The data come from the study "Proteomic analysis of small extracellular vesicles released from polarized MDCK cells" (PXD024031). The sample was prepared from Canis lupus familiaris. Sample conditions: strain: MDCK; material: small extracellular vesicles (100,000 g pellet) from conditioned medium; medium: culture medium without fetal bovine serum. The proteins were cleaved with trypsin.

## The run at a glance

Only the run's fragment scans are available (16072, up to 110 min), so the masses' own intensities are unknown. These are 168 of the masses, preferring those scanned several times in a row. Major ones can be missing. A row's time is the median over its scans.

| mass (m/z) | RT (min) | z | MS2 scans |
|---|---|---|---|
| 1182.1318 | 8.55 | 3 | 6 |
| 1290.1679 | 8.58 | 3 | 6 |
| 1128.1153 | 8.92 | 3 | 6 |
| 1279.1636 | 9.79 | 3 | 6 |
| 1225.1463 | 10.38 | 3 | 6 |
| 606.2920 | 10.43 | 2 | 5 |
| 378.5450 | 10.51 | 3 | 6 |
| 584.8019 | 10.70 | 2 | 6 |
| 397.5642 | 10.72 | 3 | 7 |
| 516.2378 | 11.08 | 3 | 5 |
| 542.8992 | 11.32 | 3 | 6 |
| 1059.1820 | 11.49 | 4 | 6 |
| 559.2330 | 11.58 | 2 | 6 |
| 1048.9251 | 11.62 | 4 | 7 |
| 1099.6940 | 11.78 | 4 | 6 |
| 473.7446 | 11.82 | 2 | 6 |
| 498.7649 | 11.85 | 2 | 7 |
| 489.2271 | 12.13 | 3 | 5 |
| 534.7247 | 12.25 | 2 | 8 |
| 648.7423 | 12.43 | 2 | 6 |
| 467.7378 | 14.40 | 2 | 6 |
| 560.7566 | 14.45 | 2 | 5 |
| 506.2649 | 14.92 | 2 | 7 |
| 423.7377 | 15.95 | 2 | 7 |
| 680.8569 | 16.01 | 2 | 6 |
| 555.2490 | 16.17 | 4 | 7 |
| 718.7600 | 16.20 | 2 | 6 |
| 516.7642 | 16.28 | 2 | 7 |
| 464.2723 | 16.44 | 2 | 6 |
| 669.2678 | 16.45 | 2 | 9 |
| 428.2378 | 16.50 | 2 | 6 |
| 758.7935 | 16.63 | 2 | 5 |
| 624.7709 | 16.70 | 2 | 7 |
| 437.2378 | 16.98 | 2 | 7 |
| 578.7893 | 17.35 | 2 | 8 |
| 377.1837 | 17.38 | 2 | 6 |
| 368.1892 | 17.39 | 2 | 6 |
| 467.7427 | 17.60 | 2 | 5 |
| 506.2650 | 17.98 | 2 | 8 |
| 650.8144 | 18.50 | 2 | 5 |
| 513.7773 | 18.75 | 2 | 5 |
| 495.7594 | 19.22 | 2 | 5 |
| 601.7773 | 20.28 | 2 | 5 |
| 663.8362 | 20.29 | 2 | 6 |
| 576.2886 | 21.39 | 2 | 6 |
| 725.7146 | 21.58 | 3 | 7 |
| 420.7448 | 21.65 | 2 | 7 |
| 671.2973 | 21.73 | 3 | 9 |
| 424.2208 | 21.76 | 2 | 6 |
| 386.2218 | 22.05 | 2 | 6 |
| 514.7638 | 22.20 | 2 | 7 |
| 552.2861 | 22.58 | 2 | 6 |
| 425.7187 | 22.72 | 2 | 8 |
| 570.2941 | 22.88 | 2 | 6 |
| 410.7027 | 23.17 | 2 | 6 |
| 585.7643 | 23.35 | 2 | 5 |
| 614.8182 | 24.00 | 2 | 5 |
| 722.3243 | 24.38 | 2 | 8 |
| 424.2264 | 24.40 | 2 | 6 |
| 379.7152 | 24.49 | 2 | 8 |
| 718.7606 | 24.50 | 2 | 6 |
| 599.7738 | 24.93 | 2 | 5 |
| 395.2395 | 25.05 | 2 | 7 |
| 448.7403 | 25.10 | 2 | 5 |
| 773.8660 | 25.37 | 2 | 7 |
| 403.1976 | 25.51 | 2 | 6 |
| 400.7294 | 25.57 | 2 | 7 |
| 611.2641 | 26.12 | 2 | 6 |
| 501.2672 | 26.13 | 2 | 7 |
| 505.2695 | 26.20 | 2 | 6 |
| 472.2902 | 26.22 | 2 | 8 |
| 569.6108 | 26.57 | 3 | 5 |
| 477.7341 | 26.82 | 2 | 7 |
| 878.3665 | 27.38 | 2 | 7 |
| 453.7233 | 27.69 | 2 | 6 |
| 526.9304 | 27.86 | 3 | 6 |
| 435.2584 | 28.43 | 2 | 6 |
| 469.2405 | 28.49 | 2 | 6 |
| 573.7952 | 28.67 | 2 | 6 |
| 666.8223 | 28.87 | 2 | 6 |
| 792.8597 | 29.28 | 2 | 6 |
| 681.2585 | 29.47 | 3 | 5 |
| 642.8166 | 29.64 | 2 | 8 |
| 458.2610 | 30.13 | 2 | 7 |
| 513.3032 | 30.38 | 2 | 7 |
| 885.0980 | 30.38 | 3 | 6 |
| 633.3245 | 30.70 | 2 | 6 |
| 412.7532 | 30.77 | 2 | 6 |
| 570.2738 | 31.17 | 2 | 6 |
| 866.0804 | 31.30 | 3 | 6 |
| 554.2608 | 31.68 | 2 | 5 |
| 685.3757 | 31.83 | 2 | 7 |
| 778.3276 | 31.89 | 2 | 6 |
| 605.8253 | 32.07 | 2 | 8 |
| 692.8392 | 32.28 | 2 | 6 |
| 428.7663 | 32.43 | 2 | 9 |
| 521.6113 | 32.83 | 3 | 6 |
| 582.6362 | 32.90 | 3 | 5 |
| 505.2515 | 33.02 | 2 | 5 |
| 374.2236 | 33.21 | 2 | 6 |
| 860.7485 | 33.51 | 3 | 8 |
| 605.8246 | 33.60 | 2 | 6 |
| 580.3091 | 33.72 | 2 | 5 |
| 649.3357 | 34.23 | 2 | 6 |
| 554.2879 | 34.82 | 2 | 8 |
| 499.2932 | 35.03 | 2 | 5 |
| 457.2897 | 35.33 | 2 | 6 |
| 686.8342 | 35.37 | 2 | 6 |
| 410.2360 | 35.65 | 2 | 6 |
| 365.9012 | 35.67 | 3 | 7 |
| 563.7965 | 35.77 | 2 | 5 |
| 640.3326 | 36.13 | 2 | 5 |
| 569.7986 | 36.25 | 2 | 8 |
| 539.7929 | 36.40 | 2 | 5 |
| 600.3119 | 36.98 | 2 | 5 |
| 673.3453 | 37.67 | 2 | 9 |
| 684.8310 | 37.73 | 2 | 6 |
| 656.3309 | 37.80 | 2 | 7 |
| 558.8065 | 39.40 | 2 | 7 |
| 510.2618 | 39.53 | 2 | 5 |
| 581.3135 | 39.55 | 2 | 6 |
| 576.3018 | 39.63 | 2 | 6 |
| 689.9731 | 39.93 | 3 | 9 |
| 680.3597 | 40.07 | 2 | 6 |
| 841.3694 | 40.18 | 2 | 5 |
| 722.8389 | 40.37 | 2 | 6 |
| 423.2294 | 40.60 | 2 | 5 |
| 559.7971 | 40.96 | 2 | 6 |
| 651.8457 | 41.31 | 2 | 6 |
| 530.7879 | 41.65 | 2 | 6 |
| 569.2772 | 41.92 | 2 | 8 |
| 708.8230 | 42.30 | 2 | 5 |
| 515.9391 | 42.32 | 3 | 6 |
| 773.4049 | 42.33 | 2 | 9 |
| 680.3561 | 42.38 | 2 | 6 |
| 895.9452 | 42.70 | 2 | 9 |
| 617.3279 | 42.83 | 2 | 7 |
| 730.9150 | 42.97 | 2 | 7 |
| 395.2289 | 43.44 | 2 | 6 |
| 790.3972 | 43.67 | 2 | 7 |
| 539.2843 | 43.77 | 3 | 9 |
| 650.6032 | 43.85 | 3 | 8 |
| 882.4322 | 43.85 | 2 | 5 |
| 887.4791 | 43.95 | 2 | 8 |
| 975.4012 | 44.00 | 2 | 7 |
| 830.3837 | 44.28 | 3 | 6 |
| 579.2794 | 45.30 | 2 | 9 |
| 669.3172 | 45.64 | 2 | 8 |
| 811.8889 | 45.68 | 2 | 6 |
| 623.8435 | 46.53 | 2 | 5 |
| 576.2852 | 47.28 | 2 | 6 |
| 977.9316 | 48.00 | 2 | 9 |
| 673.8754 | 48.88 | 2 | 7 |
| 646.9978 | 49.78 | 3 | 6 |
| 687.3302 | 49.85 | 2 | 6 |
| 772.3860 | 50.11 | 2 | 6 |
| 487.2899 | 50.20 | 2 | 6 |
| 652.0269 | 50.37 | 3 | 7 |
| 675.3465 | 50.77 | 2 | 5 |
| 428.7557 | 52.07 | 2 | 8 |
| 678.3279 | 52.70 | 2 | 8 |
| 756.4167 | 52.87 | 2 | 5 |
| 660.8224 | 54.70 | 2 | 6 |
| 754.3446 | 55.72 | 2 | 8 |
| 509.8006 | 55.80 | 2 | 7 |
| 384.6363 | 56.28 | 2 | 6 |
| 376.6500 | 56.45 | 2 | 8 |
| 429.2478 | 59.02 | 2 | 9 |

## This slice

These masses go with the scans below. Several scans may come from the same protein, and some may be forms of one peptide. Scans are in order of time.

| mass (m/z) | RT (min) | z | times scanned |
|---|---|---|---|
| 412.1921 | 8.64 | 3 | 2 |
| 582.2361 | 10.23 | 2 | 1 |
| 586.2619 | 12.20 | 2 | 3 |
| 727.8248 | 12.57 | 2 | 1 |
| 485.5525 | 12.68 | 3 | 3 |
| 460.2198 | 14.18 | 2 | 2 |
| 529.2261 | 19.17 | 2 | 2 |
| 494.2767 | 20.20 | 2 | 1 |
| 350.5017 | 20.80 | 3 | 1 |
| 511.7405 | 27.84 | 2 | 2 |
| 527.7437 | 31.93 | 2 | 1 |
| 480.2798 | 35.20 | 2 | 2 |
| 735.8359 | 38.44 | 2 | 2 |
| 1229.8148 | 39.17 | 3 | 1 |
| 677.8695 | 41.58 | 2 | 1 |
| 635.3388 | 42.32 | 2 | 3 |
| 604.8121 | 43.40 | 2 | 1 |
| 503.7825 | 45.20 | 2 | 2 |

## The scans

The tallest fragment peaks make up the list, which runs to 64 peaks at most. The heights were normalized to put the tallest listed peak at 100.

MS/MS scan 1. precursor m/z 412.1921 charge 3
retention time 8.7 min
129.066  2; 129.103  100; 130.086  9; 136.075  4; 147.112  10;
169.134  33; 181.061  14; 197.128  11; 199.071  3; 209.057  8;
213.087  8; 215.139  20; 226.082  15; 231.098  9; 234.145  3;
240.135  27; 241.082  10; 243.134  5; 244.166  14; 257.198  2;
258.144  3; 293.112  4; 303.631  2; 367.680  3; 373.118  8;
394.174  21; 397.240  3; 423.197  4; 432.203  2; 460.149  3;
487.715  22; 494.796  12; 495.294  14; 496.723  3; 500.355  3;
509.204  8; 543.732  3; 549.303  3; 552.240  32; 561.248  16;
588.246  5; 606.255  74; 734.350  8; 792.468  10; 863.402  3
Fragment assignments: 129.10 = y1-H2O, 606.26 = y5, 552.24 = y9-H2O(2+), 240.14 = internal-EK-H2O, 487.72 = y8-H2O(2+), 394.17 = y3, 215.14 = a2, 561.25 = y9(2+), 147.11 = y1, 130.09 = y1-NH3, 734.35 = y6, 373.12 = internal-PDC[+57.0215], 509.20 = y4, 213.09 = internal-PD, 588.25 = y5-H2O, 243.13 = b2, 423.20 = y7-H2O(2+), 863.40 = y7, 460.15 = internal-PDC[+57.0215]S, 258.14 = internal-EK, 234.15 = y2, 367.68 = y6(2+), 496.72 = y8(2+), 432.20 = y7(2+), 303.63 = y5(2+)
Best candidate: IEEEKPDC[+57.0215]SK (99%)
Protein: Cysteine-rich motor neuron 1 protein (CRIM1, A0A8C0M5R2)

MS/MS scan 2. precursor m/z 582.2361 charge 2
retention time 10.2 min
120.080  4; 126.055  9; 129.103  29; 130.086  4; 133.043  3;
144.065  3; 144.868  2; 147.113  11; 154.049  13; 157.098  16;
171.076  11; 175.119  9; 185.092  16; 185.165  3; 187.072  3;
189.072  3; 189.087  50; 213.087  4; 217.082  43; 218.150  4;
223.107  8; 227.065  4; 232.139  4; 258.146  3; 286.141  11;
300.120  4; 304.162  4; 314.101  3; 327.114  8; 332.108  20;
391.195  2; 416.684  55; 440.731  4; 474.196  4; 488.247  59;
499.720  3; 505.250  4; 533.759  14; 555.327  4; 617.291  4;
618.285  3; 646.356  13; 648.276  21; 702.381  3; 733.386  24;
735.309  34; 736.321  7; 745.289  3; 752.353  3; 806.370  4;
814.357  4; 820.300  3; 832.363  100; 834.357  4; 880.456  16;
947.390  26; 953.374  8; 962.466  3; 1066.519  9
Fragment assignments: 832.36 = y7, 488.25 = y4, 416.68 = y7(2+), 189.09 = a2, 217.08 = b2, 735.31 = y6, 947.39 = y8, 648.28 = y5, 332.11 = b3, 185.09 = internal-PS, 157.10 = internal-PS-CO, 175.12 = y1, 474.20 = y8(2+), 213.09 = internal-DP, 304.16 = y2, 814.36 = y7-H2O, 300.12 = internal-DPS, 133.04 = imm(C(cam)), 314.10 = b3-H2O, 391.20 = y3
Best candidate: SEDPSC[+57.0215]PSER (99%)
Protein: Anoctamin (ANO6, A0A8C0PIR2)

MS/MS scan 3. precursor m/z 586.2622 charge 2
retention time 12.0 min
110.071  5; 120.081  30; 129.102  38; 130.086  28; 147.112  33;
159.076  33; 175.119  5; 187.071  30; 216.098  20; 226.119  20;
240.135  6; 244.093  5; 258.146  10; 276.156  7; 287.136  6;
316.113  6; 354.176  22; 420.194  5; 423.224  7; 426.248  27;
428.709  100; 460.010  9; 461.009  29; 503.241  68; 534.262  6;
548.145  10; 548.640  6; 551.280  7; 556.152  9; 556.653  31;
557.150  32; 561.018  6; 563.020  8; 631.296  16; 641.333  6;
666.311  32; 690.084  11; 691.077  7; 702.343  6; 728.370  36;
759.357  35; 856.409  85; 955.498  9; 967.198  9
Fragment assignments: 428.71 = y8(2+), 856.41 = y8, 503.24 = y4, 759.36 = y7, 159.08 = a2, 187.07 = b2, 354.18 = internal-PGAQ, 226.12 = internal-QP, 631.30 = y5, 316.11 = b3, 702.34 = y6, 175.12 = y1, 420.19 = y8-NH3(2+)
Best candidate: DAEPGAQPC[+57.0215]AR (99%)
Protein: Chromosome 9 C17orf58 homolog (C9H17orf58, A0A8P0TL09)

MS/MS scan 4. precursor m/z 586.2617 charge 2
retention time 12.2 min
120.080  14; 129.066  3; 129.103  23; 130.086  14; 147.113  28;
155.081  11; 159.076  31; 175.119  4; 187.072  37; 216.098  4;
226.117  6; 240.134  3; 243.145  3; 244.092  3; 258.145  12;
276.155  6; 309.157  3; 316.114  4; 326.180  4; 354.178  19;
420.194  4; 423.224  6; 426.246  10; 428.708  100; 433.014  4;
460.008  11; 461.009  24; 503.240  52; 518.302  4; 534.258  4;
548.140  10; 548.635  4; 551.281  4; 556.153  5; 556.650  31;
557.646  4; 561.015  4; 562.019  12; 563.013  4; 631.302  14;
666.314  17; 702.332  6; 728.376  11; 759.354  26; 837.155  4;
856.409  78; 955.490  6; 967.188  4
Same precursor as scan 3 and at about the same time. The peaks in common include scan 3's b3, y1, y4, y5, y6, y7, y8 and y8(2+).
Fragment assignments: 428.71 = y8(2+), 856.41 = y8, 503.24 = y4, 187.07 = b2, 159.08 = a2, 759.35 = y7, 354.18 = internal-PGAQ, 631.30 = y5, 155.08 = internal-PG, 702.33 = y6, 226.12 = internal-QP, 316.11 = b3, 420.19 = y8-NH3(2+), 175.12 = y1, 129.07 = internal-GA
Best candidate: DAEPGAQPC[+57.0215]AR (99%)
Protein: Chromosome 9 C17orf58 homolog (C9H17orf58, A0A8P0TL09)

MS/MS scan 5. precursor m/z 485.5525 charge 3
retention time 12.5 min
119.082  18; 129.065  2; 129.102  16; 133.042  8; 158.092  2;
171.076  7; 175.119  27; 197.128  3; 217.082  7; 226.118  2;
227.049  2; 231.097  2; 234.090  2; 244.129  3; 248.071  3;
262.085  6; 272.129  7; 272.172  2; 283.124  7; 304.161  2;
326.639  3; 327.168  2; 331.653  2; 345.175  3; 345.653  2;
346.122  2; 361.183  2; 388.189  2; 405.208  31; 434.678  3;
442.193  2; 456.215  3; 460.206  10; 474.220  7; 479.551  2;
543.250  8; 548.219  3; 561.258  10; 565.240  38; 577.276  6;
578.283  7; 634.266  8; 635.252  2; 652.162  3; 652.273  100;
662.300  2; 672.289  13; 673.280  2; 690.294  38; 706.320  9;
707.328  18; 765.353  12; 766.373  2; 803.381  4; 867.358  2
Fragment assignments: 652.27 = y5, 690.29 = b6, 565.24 = y4, 405.21 = y3, 175.12 = y1, 672.29 = b6-H2O, 765.35 = y6, 561.26 = b5, 460.21 = b4, 133.04 = imm(C(cam)), 634.27 = y5-H2O, 283.12 = y4(2+), 272.13 = b5-H2O(2+), 217.08 = b2, 474.22 = internal-KDTE, 262.09 = internal-C[+57.0215]T, 803.38 = b7, 244.13 = internal-DK, 345.18 = b3, 248.07 = internal-SC[+57.0215], 326.64 = y5(2+), 548.22 = y4-NH3, 231.10 = internal-TE, 635.25 = y5-NH3, 327.17 = b3-H2O, 442.19 = b4-H2O, 662.30 = a6, 304.16 = y2, 479.55 = prec-H2O(3+), 234.09 = internal-C[+57.0215]T-CO, 345.65 = b6(2+), 346.12 = internal-DTE, 158.09 = y1-NH3
Best candidate: TDKDTEISC[+57.0215]TER (99%)
Protein: Epithelial cell adhesion molecule (EPCAM, A0A8P0N5N2)

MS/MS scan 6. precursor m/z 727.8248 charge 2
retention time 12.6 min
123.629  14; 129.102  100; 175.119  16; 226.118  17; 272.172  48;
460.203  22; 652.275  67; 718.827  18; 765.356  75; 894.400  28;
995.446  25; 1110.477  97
The same neutral mass as scan 5, in a different charge state and at about the same time. Recurring here: that scan's b4, y1, y5 and y6.
Fragment assignments: 1110.48 = y9, 765.36 = y6, 652.28 = y5, 894.40 = y7, 995.45 = y8, 460.20 = b4, 718.83 = prec-H2O(2+), 175.12 = y1
Best candidate: TDKDTEISC[+57.0215]TER (99%)
Protein: Epithelial cell adhesion molecule (EPCAM, A0A8P0N5N2)

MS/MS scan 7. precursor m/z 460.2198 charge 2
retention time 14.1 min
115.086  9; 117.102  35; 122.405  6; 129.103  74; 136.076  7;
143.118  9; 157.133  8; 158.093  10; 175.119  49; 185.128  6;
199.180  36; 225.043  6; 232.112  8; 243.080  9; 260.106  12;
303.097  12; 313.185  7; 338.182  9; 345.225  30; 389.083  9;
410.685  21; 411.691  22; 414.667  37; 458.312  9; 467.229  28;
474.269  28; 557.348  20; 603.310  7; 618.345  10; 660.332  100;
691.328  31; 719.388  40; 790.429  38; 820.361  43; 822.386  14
Fragment assignments: 660.33 = y6, 175.12 = y1, 820.36 = y7, 345.23 = y3, 474.27 = y4, 410.69 = y7(2+), 260.11 = b2, 158.09 = y1-NH3, 232.11 = a2, 603.31 = y5
Best candidate: VC[+57.0215]GEEGIR (99%)
Protein: Epidermal growth factor receptor kinase substrate 8-like protein 2 (EPS8L2, A0A8C0RDD2)

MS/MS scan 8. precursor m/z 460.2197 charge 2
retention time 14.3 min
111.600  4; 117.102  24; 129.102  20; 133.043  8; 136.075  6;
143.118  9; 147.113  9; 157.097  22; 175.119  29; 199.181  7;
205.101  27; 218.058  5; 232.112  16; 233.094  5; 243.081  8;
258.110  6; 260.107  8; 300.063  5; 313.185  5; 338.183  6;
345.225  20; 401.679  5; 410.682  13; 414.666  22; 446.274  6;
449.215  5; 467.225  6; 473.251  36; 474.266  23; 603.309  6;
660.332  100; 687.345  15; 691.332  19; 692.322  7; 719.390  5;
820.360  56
The same precursor as scan 7 and at about the same time. Recurring here: scan 7's b2, y1, y3, y4, y5, y6, y7 and y7(2+).
Fragment assignments: 660.33 = y6, 820.36 = y7, 175.12 = y1, 474.27 = y4, 345.23 = y3, 232.11 = a2, 410.68 = y7(2+), 133.04 = imm(C(cam)), 260.11 = b2, 603.31 = y5, 218.06 = internal-C[+57.0215]G, 401.68 = y7-H2O(2+)
Best candidate: VC[+57.0215]GEEGIR (99%)
Protein: Epidermal growth factor receptor kinase substrate 8-like protein 2 (EPS8L2, A0A8C0RDD2)

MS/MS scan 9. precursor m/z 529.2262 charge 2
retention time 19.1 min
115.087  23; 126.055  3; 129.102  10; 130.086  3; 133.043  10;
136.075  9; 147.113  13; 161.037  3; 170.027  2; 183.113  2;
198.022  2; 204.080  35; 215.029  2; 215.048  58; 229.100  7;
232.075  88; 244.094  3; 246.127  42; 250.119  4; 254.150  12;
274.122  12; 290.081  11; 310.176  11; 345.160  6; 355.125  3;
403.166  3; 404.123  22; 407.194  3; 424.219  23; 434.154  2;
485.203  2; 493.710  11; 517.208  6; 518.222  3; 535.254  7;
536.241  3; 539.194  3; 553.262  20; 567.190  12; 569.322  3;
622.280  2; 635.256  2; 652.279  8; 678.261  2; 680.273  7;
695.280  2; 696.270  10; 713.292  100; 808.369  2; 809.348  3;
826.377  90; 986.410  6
Fragment assignments: 713.29 = y5, 826.38 = y6, 232.08 = b2, 246.13 = internal-C[+57.0215]I-CO, 204.08 = a2, 424.22 = y3, 404.12 = internal-C[+57.0215]EN, 553.26 = y4, 147.11 = y1, 567.19 = internal-C[+57.0215]ENY, 274.12 = internal-C[+57.0215]I, 290.08 = internal-C[+57.0215]E, 310.18 = y2, 493.71 = y7(2+), 133.04 = imm(C(cam)), 696.27 = y5-NH3, 129.10 = y1-H2O, 136.08 = imm(Y), 535.25 = y4-H2O, 986.41 = y7, 517.21 = internal-IC[+57.0215]EN, 345.16 = b3, 407.19 = y3-NH3, 130.09 = y1-NH3, 809.35 = y6-NH3, 536.24 = y4-NH3, 244.09 = internal-EN, 403.17 = internal-IC[+57.0215]E, 695.28 = y5-H2O, 434.15 = internal-C[+57.0215]IC[+57.0215], 808.37 = y6-H2O
Best candidate: AC[+57.0215]IC[+57.0215]ENYK (99%)
Protein: Epithelial cell adhesion molecule (EPCAM, A0A8P0N5N2)

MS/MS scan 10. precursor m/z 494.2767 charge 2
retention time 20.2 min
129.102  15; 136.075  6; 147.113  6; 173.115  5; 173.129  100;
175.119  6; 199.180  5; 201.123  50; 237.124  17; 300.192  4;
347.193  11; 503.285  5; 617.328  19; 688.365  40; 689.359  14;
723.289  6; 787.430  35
Fragment assignments: 173.13 = a2, 201.12 = b2, 688.37 = y7, 787.43 = y8, 617.33 = y6, 129.10 = y1-H2O, 347.19 = y3, 147.11 = y1, 503.29 = y5, 300.19 = b3
Best candidate: SLVANGVAEK (99%)
Protein: InaD-like protein (PATJ, E2QYC9)

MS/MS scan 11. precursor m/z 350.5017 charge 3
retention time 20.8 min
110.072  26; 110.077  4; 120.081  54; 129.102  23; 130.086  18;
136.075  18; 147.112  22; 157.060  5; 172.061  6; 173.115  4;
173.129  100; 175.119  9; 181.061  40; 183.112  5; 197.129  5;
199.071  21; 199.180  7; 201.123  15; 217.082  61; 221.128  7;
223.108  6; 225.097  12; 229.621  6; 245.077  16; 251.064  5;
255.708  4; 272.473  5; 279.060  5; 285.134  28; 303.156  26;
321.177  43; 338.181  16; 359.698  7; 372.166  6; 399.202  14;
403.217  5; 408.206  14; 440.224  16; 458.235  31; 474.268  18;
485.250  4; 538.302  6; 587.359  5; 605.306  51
Fragment assignments: 173.13 = internal-SL-CO, 217.08 = a2, 120.08 = imm(F), 605.31 = y5, 321.18 = y3, 458.24 = y4, 285.13 = internal-FH, 303.16 = y5(2+), 110.07 = imm(H), 129.10 = y1-H2O, 147.11 = y1, 130.09 = y1-NH3, 245.08 = b2, 440.22 = y4-H2O, 201.12 = internal-SL, 225.10 = internal-HS, 359.70 = y6(2+), 229.62 = y4(2+), 372.17 = internal-FHS, 183.11 = internal-SL-H2O, 403.22 = y7(2+), 485.25 = internal-SLFH
Best candidate: DESLFHSSK (99%)
Protein: Epithelial cell adhesion molecule (EPCAM, A0A8P0N5N2)

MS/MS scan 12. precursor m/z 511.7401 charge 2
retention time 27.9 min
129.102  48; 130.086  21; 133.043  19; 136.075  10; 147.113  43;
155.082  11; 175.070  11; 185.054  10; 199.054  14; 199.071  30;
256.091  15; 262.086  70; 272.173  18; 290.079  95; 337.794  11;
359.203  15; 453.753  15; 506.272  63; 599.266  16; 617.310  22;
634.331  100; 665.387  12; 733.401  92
Fragment assignments: 634.33 = y5, 290.08 = b2, 733.40 = y6, 262.09 = a2, 506.27 = y4, 617.31 = y5-NH3, 133.04 = a1, 272.17 = y2, 359.20 = y3
Best candidate: C[+57.0215]EVQFSPR (99%)
Protein: Cysteine-rich motor neuron 1 protein (CRIM1, A0A8C0M5R2)

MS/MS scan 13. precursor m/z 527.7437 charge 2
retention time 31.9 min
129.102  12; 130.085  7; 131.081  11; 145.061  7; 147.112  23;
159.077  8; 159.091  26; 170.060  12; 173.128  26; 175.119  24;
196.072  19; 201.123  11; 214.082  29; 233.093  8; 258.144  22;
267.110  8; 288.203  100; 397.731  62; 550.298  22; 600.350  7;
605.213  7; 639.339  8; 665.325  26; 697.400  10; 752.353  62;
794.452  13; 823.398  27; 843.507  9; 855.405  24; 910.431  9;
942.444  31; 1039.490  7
Fragment assignments: 288.20 = y2, 752.35 = y6, 214.08 = b3-H2O, 823.40 = y7, 665.33 = y5, 175.12 = y1, 550.30 = y4, 131.08 = internal-SA-CO, 910.43 = y8, 159.08 = internal-SA, 145.06 = b2
Best candidate: GSSASDFDIR (99%)
Protein: Anoctamin (ANO6, A0A8C0PIR2)

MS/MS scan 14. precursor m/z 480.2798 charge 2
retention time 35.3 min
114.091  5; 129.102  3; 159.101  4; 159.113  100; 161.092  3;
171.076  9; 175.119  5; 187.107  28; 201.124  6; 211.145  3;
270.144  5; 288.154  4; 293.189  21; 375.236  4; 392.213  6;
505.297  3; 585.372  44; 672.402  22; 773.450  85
Fragment assignments: 159.11 = a2, 773.45 = y7, 585.37 = y5, 187.11 = b2, 672.40 = y6, 293.19 = y5(2+), 201.12 = internal-VT, 175.12 = y1, 270.14 = b3-H2O, 375.24 = y3, 288.15 = b3, 211.15 = internal-PL
Best candidate: SVTSPLLSR (99%)
Protein: Epidermal growth factor receptor kinase substrate 8-like protein 2 (EPS8L2, A0A8C0RDD2)

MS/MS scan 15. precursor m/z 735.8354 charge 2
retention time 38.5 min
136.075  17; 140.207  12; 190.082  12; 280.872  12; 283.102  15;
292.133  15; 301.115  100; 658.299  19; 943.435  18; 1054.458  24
Fragment assignments: 301.12 = b3, 1054.46 = y9-NH3, 658.30 = y5, 943.44 = y8, 292.13 = y2, 283.10 = b3-H2O
Best candidate: DGQVQDAVHTQC[+57.0215]I (90%)
Protein: Chromosome 9 C17orf58 homolog (C9H17orf58, A0A8P0TL09)

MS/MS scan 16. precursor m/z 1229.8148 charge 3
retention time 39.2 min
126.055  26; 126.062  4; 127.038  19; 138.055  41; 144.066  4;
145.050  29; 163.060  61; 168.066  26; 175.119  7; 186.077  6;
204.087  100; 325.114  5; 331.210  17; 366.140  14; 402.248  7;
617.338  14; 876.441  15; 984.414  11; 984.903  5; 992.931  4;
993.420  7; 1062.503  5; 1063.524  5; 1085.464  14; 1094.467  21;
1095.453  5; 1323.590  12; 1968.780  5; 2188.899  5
Fragment assignments: 204.09 = oxonium HexNAc, 138.06 = oxonium HexNAc fragment, 168.07 = oxonium HexNAc-2H2O, 1094.47 = Y1(2+), 331.21 = y3, 876.44 = y8, 366.14 = oxonium HexHexNAc, 617.34 = y6, 1323.59 = y11, 402.25 = y4, 175.12 = y1, 186.08 = oxonium HexNAc-H2O, 1062.50 = y9, 992.93 = Y0(2+), 144.07 = oxonium HexNAc fragment
Best candidate: QC[+57.0215]N[+1702.5813]GTTTC[+57.0215]WC[+57.0215]VNTAGVR (90%)
Protein: Epithelial cell adhesion molecule (EPCAM, A0A8P0N5N2)

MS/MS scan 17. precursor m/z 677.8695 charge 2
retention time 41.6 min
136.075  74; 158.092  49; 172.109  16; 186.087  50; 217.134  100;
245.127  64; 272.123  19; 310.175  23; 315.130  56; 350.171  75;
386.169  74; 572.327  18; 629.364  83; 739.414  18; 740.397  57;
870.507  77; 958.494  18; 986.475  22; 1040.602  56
Fragment assignments: 629.36 = y7, 870.51 = y9, 386.17 = b4, 740.40 = y8-NH3, 1040.60 = y11, 315.13 = b3, 186.09 = b2, 158.09 = a2, 272.12 = internal-AEA, 739.41 = y8-H2O
Best candidate: NAEAVLQGPGLTGK (90%)
Protein: Protein flightless-1 homolog (FLII, A0A8C0LY67)

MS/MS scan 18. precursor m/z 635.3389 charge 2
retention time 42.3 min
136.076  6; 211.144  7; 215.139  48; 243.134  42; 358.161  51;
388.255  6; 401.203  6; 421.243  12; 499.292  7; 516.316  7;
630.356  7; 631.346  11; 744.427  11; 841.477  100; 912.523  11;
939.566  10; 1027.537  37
Fragment assignments: 841.48 = y8, 358.16 = b3, 215.14 = a2, 243.13 = b2, 1027.54 = y10, 421.24 = y8(2+), 744.43 = y7, 912.52 = y9, 631.35 = y6, 211.14 = internal-PL, 499.29 = y5-NH3, 516.32 = y5, 388.26 = y4
Best candidate: LEDAPLDQAGLK (99%)
Protein: Epidermal growth factor receptor kinase substrate 8-like protein 2 (EPS8L2, A0A8C0RDD2)

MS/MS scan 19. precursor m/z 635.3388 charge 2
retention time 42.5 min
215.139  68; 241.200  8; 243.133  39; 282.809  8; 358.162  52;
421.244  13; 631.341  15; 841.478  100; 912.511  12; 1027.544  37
Same precursor as scan 18 and at about the same time. The peaks in common include scan 18's b2, b3, y6, y8, y8(2+), y9 and y10.
Fragment assignments: 841.48 = y8, 215.14 = a2, 358.16 = b3, 243.13 = b2, 1027.54 = y10, 631.34 = y6, 421.24 = y8(2+), 912.51 = y9
Best candidate: LEDAPLDQAGLK (90%)
Protein: Epidermal growth factor receptor kinase substrate 8-like protein 2 (EPS8L2, A0A8C0RDD2)

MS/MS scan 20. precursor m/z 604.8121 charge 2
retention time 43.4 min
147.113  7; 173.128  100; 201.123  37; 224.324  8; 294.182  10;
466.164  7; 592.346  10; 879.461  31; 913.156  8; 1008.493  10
Fragment assignments: 173.13 = a2, 201.12 = b2, 879.46 = y8, 1008.49 = y9, 294.18 = y2, 592.35 = y5, 147.11 = y1
Best candidate: SLEGTEAQVFK (99%)
Protein: Protein flightless-1 homolog (FLII, A0A8C0LY67)

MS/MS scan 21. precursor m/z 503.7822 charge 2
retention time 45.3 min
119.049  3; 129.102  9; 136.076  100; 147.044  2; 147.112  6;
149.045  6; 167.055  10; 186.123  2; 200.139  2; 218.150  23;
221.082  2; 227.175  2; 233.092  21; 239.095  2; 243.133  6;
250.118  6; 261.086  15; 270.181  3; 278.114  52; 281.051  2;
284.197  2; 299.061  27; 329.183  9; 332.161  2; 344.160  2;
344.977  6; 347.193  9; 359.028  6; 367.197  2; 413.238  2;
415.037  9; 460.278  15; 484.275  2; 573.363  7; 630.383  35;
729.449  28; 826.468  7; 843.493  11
Fragment assignments: 136.08 = imm(Y), 278.11 = b2, 630.38 = y6, 729.45 = y7, 218.15 = y2, 261.09 = b2-NH3, 460.28 = y4, 843.49 = y8, 347.19 = y3, 329.18 = y3-H2O, 129.10 = y1-H2O, 573.36 = y5, 826.47 = y8-NH3, 147.11 = y1, 243.13 = internal-LE, 250.12 = a2, 270.18 = internal-VGL, 200.14 = y2-H2O, 284.20 = internal-GLL, 413.24 = internal-GLLE, 227.18 = internal-LL
Best candidate: YNVGLLEAK (99%)
Protein: Integrin alpha-2 (ITGA2, A0A8C0S0G4)

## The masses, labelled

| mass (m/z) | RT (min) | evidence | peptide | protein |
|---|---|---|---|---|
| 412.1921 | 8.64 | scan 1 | IEEEKPDC[+57.0215]SK | CRIM1 |
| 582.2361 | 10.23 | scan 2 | SEDPSC[+57.0215]PSER | ANO6 |
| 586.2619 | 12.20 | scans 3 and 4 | DAEPGAQPC[+57.0215]AR | C9H17orf58 |
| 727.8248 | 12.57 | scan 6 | TDKDTEISC[+57.0215]TER | EPCAM |
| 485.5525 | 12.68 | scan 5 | TDKDTEISC[+57.0215]TER | EPCAM |
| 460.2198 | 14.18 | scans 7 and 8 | VC[+57.0215]GEEGIR | EPS8L2 |
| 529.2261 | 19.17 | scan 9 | AC[+57.0215]IC[+57.0215]ENYK | EPCAM |
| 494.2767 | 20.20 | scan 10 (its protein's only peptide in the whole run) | SLVANGVAEK | PATJ (rests on one peptide) |
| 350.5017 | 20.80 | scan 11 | DESLFHSSK | EPCAM |
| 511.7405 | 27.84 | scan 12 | C[+57.0215]EVQFSPR | CRIM1 |
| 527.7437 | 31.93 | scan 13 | GSSASDFDIR | ANO6 |
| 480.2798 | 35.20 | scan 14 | SVTSPLLSR | EPS8L2 |
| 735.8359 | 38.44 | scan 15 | DGQVQDAVHTQC[+57.0215]I | C9H17orf58 |
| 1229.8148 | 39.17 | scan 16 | QC[+57.0215]N[+1702.5813]GTTTC[+57.0215]WC[+57.0215]VNTAGVR | EPCAM |
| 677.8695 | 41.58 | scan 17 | NAEAVLQGPGLTGK | FLII |
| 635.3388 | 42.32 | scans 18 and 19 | LEDAPLDQAGLK | EPS8L2 |
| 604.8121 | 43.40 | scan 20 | SLEGTEAQVFK | FLII |
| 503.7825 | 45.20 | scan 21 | YNVGLLEAK | ITGA2 |

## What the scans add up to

- Scans 1 and 12: 2 peptides of Cysteine-rich motor neuron 1 protein (CRIM1, A0A8C0M5R2). These scans cover residues 167-176 and 179-186 of its 1037 residues.
- Scans 2 and 13: 2 peptides of Anoctamin (ANO6, A0A8C0PIR2). These scans cover residues 274-283 and 812-821 of its 928 residues.
- Scans 3, 4 and 15: 2 peptides of Chromosome 9 C17orf58 homolog (C9H17orf58, A0A8P0TL09). These scans cover residues 306-316 and 448-460 of its 460 residues.
- Scans 5, 6, 9, 11 and 16: 4 peptides of Epithelial cell adhesion molecule (EPCAM, A0A8P0N5N2). These scans cover residues 15-22, 98-114, 116-127 and 211-219 of its 303 residues.
- Scans 7, 8, 14, 18 and 19: 3 peptides of Epidermal growth factor receptor kinase substrate 8-like protein 2 (EPS8L2, A0A8C0RDD2). These scans cover residues 455-463, 638-649 and 754-761 of its 829 residues.
- Scans 17 and 20: 2 peptides of Protein flightless-1 homolog (FLII, A0A8C0LY67). These scans cover residues 822-832 and 849-862 of its 1404 residues.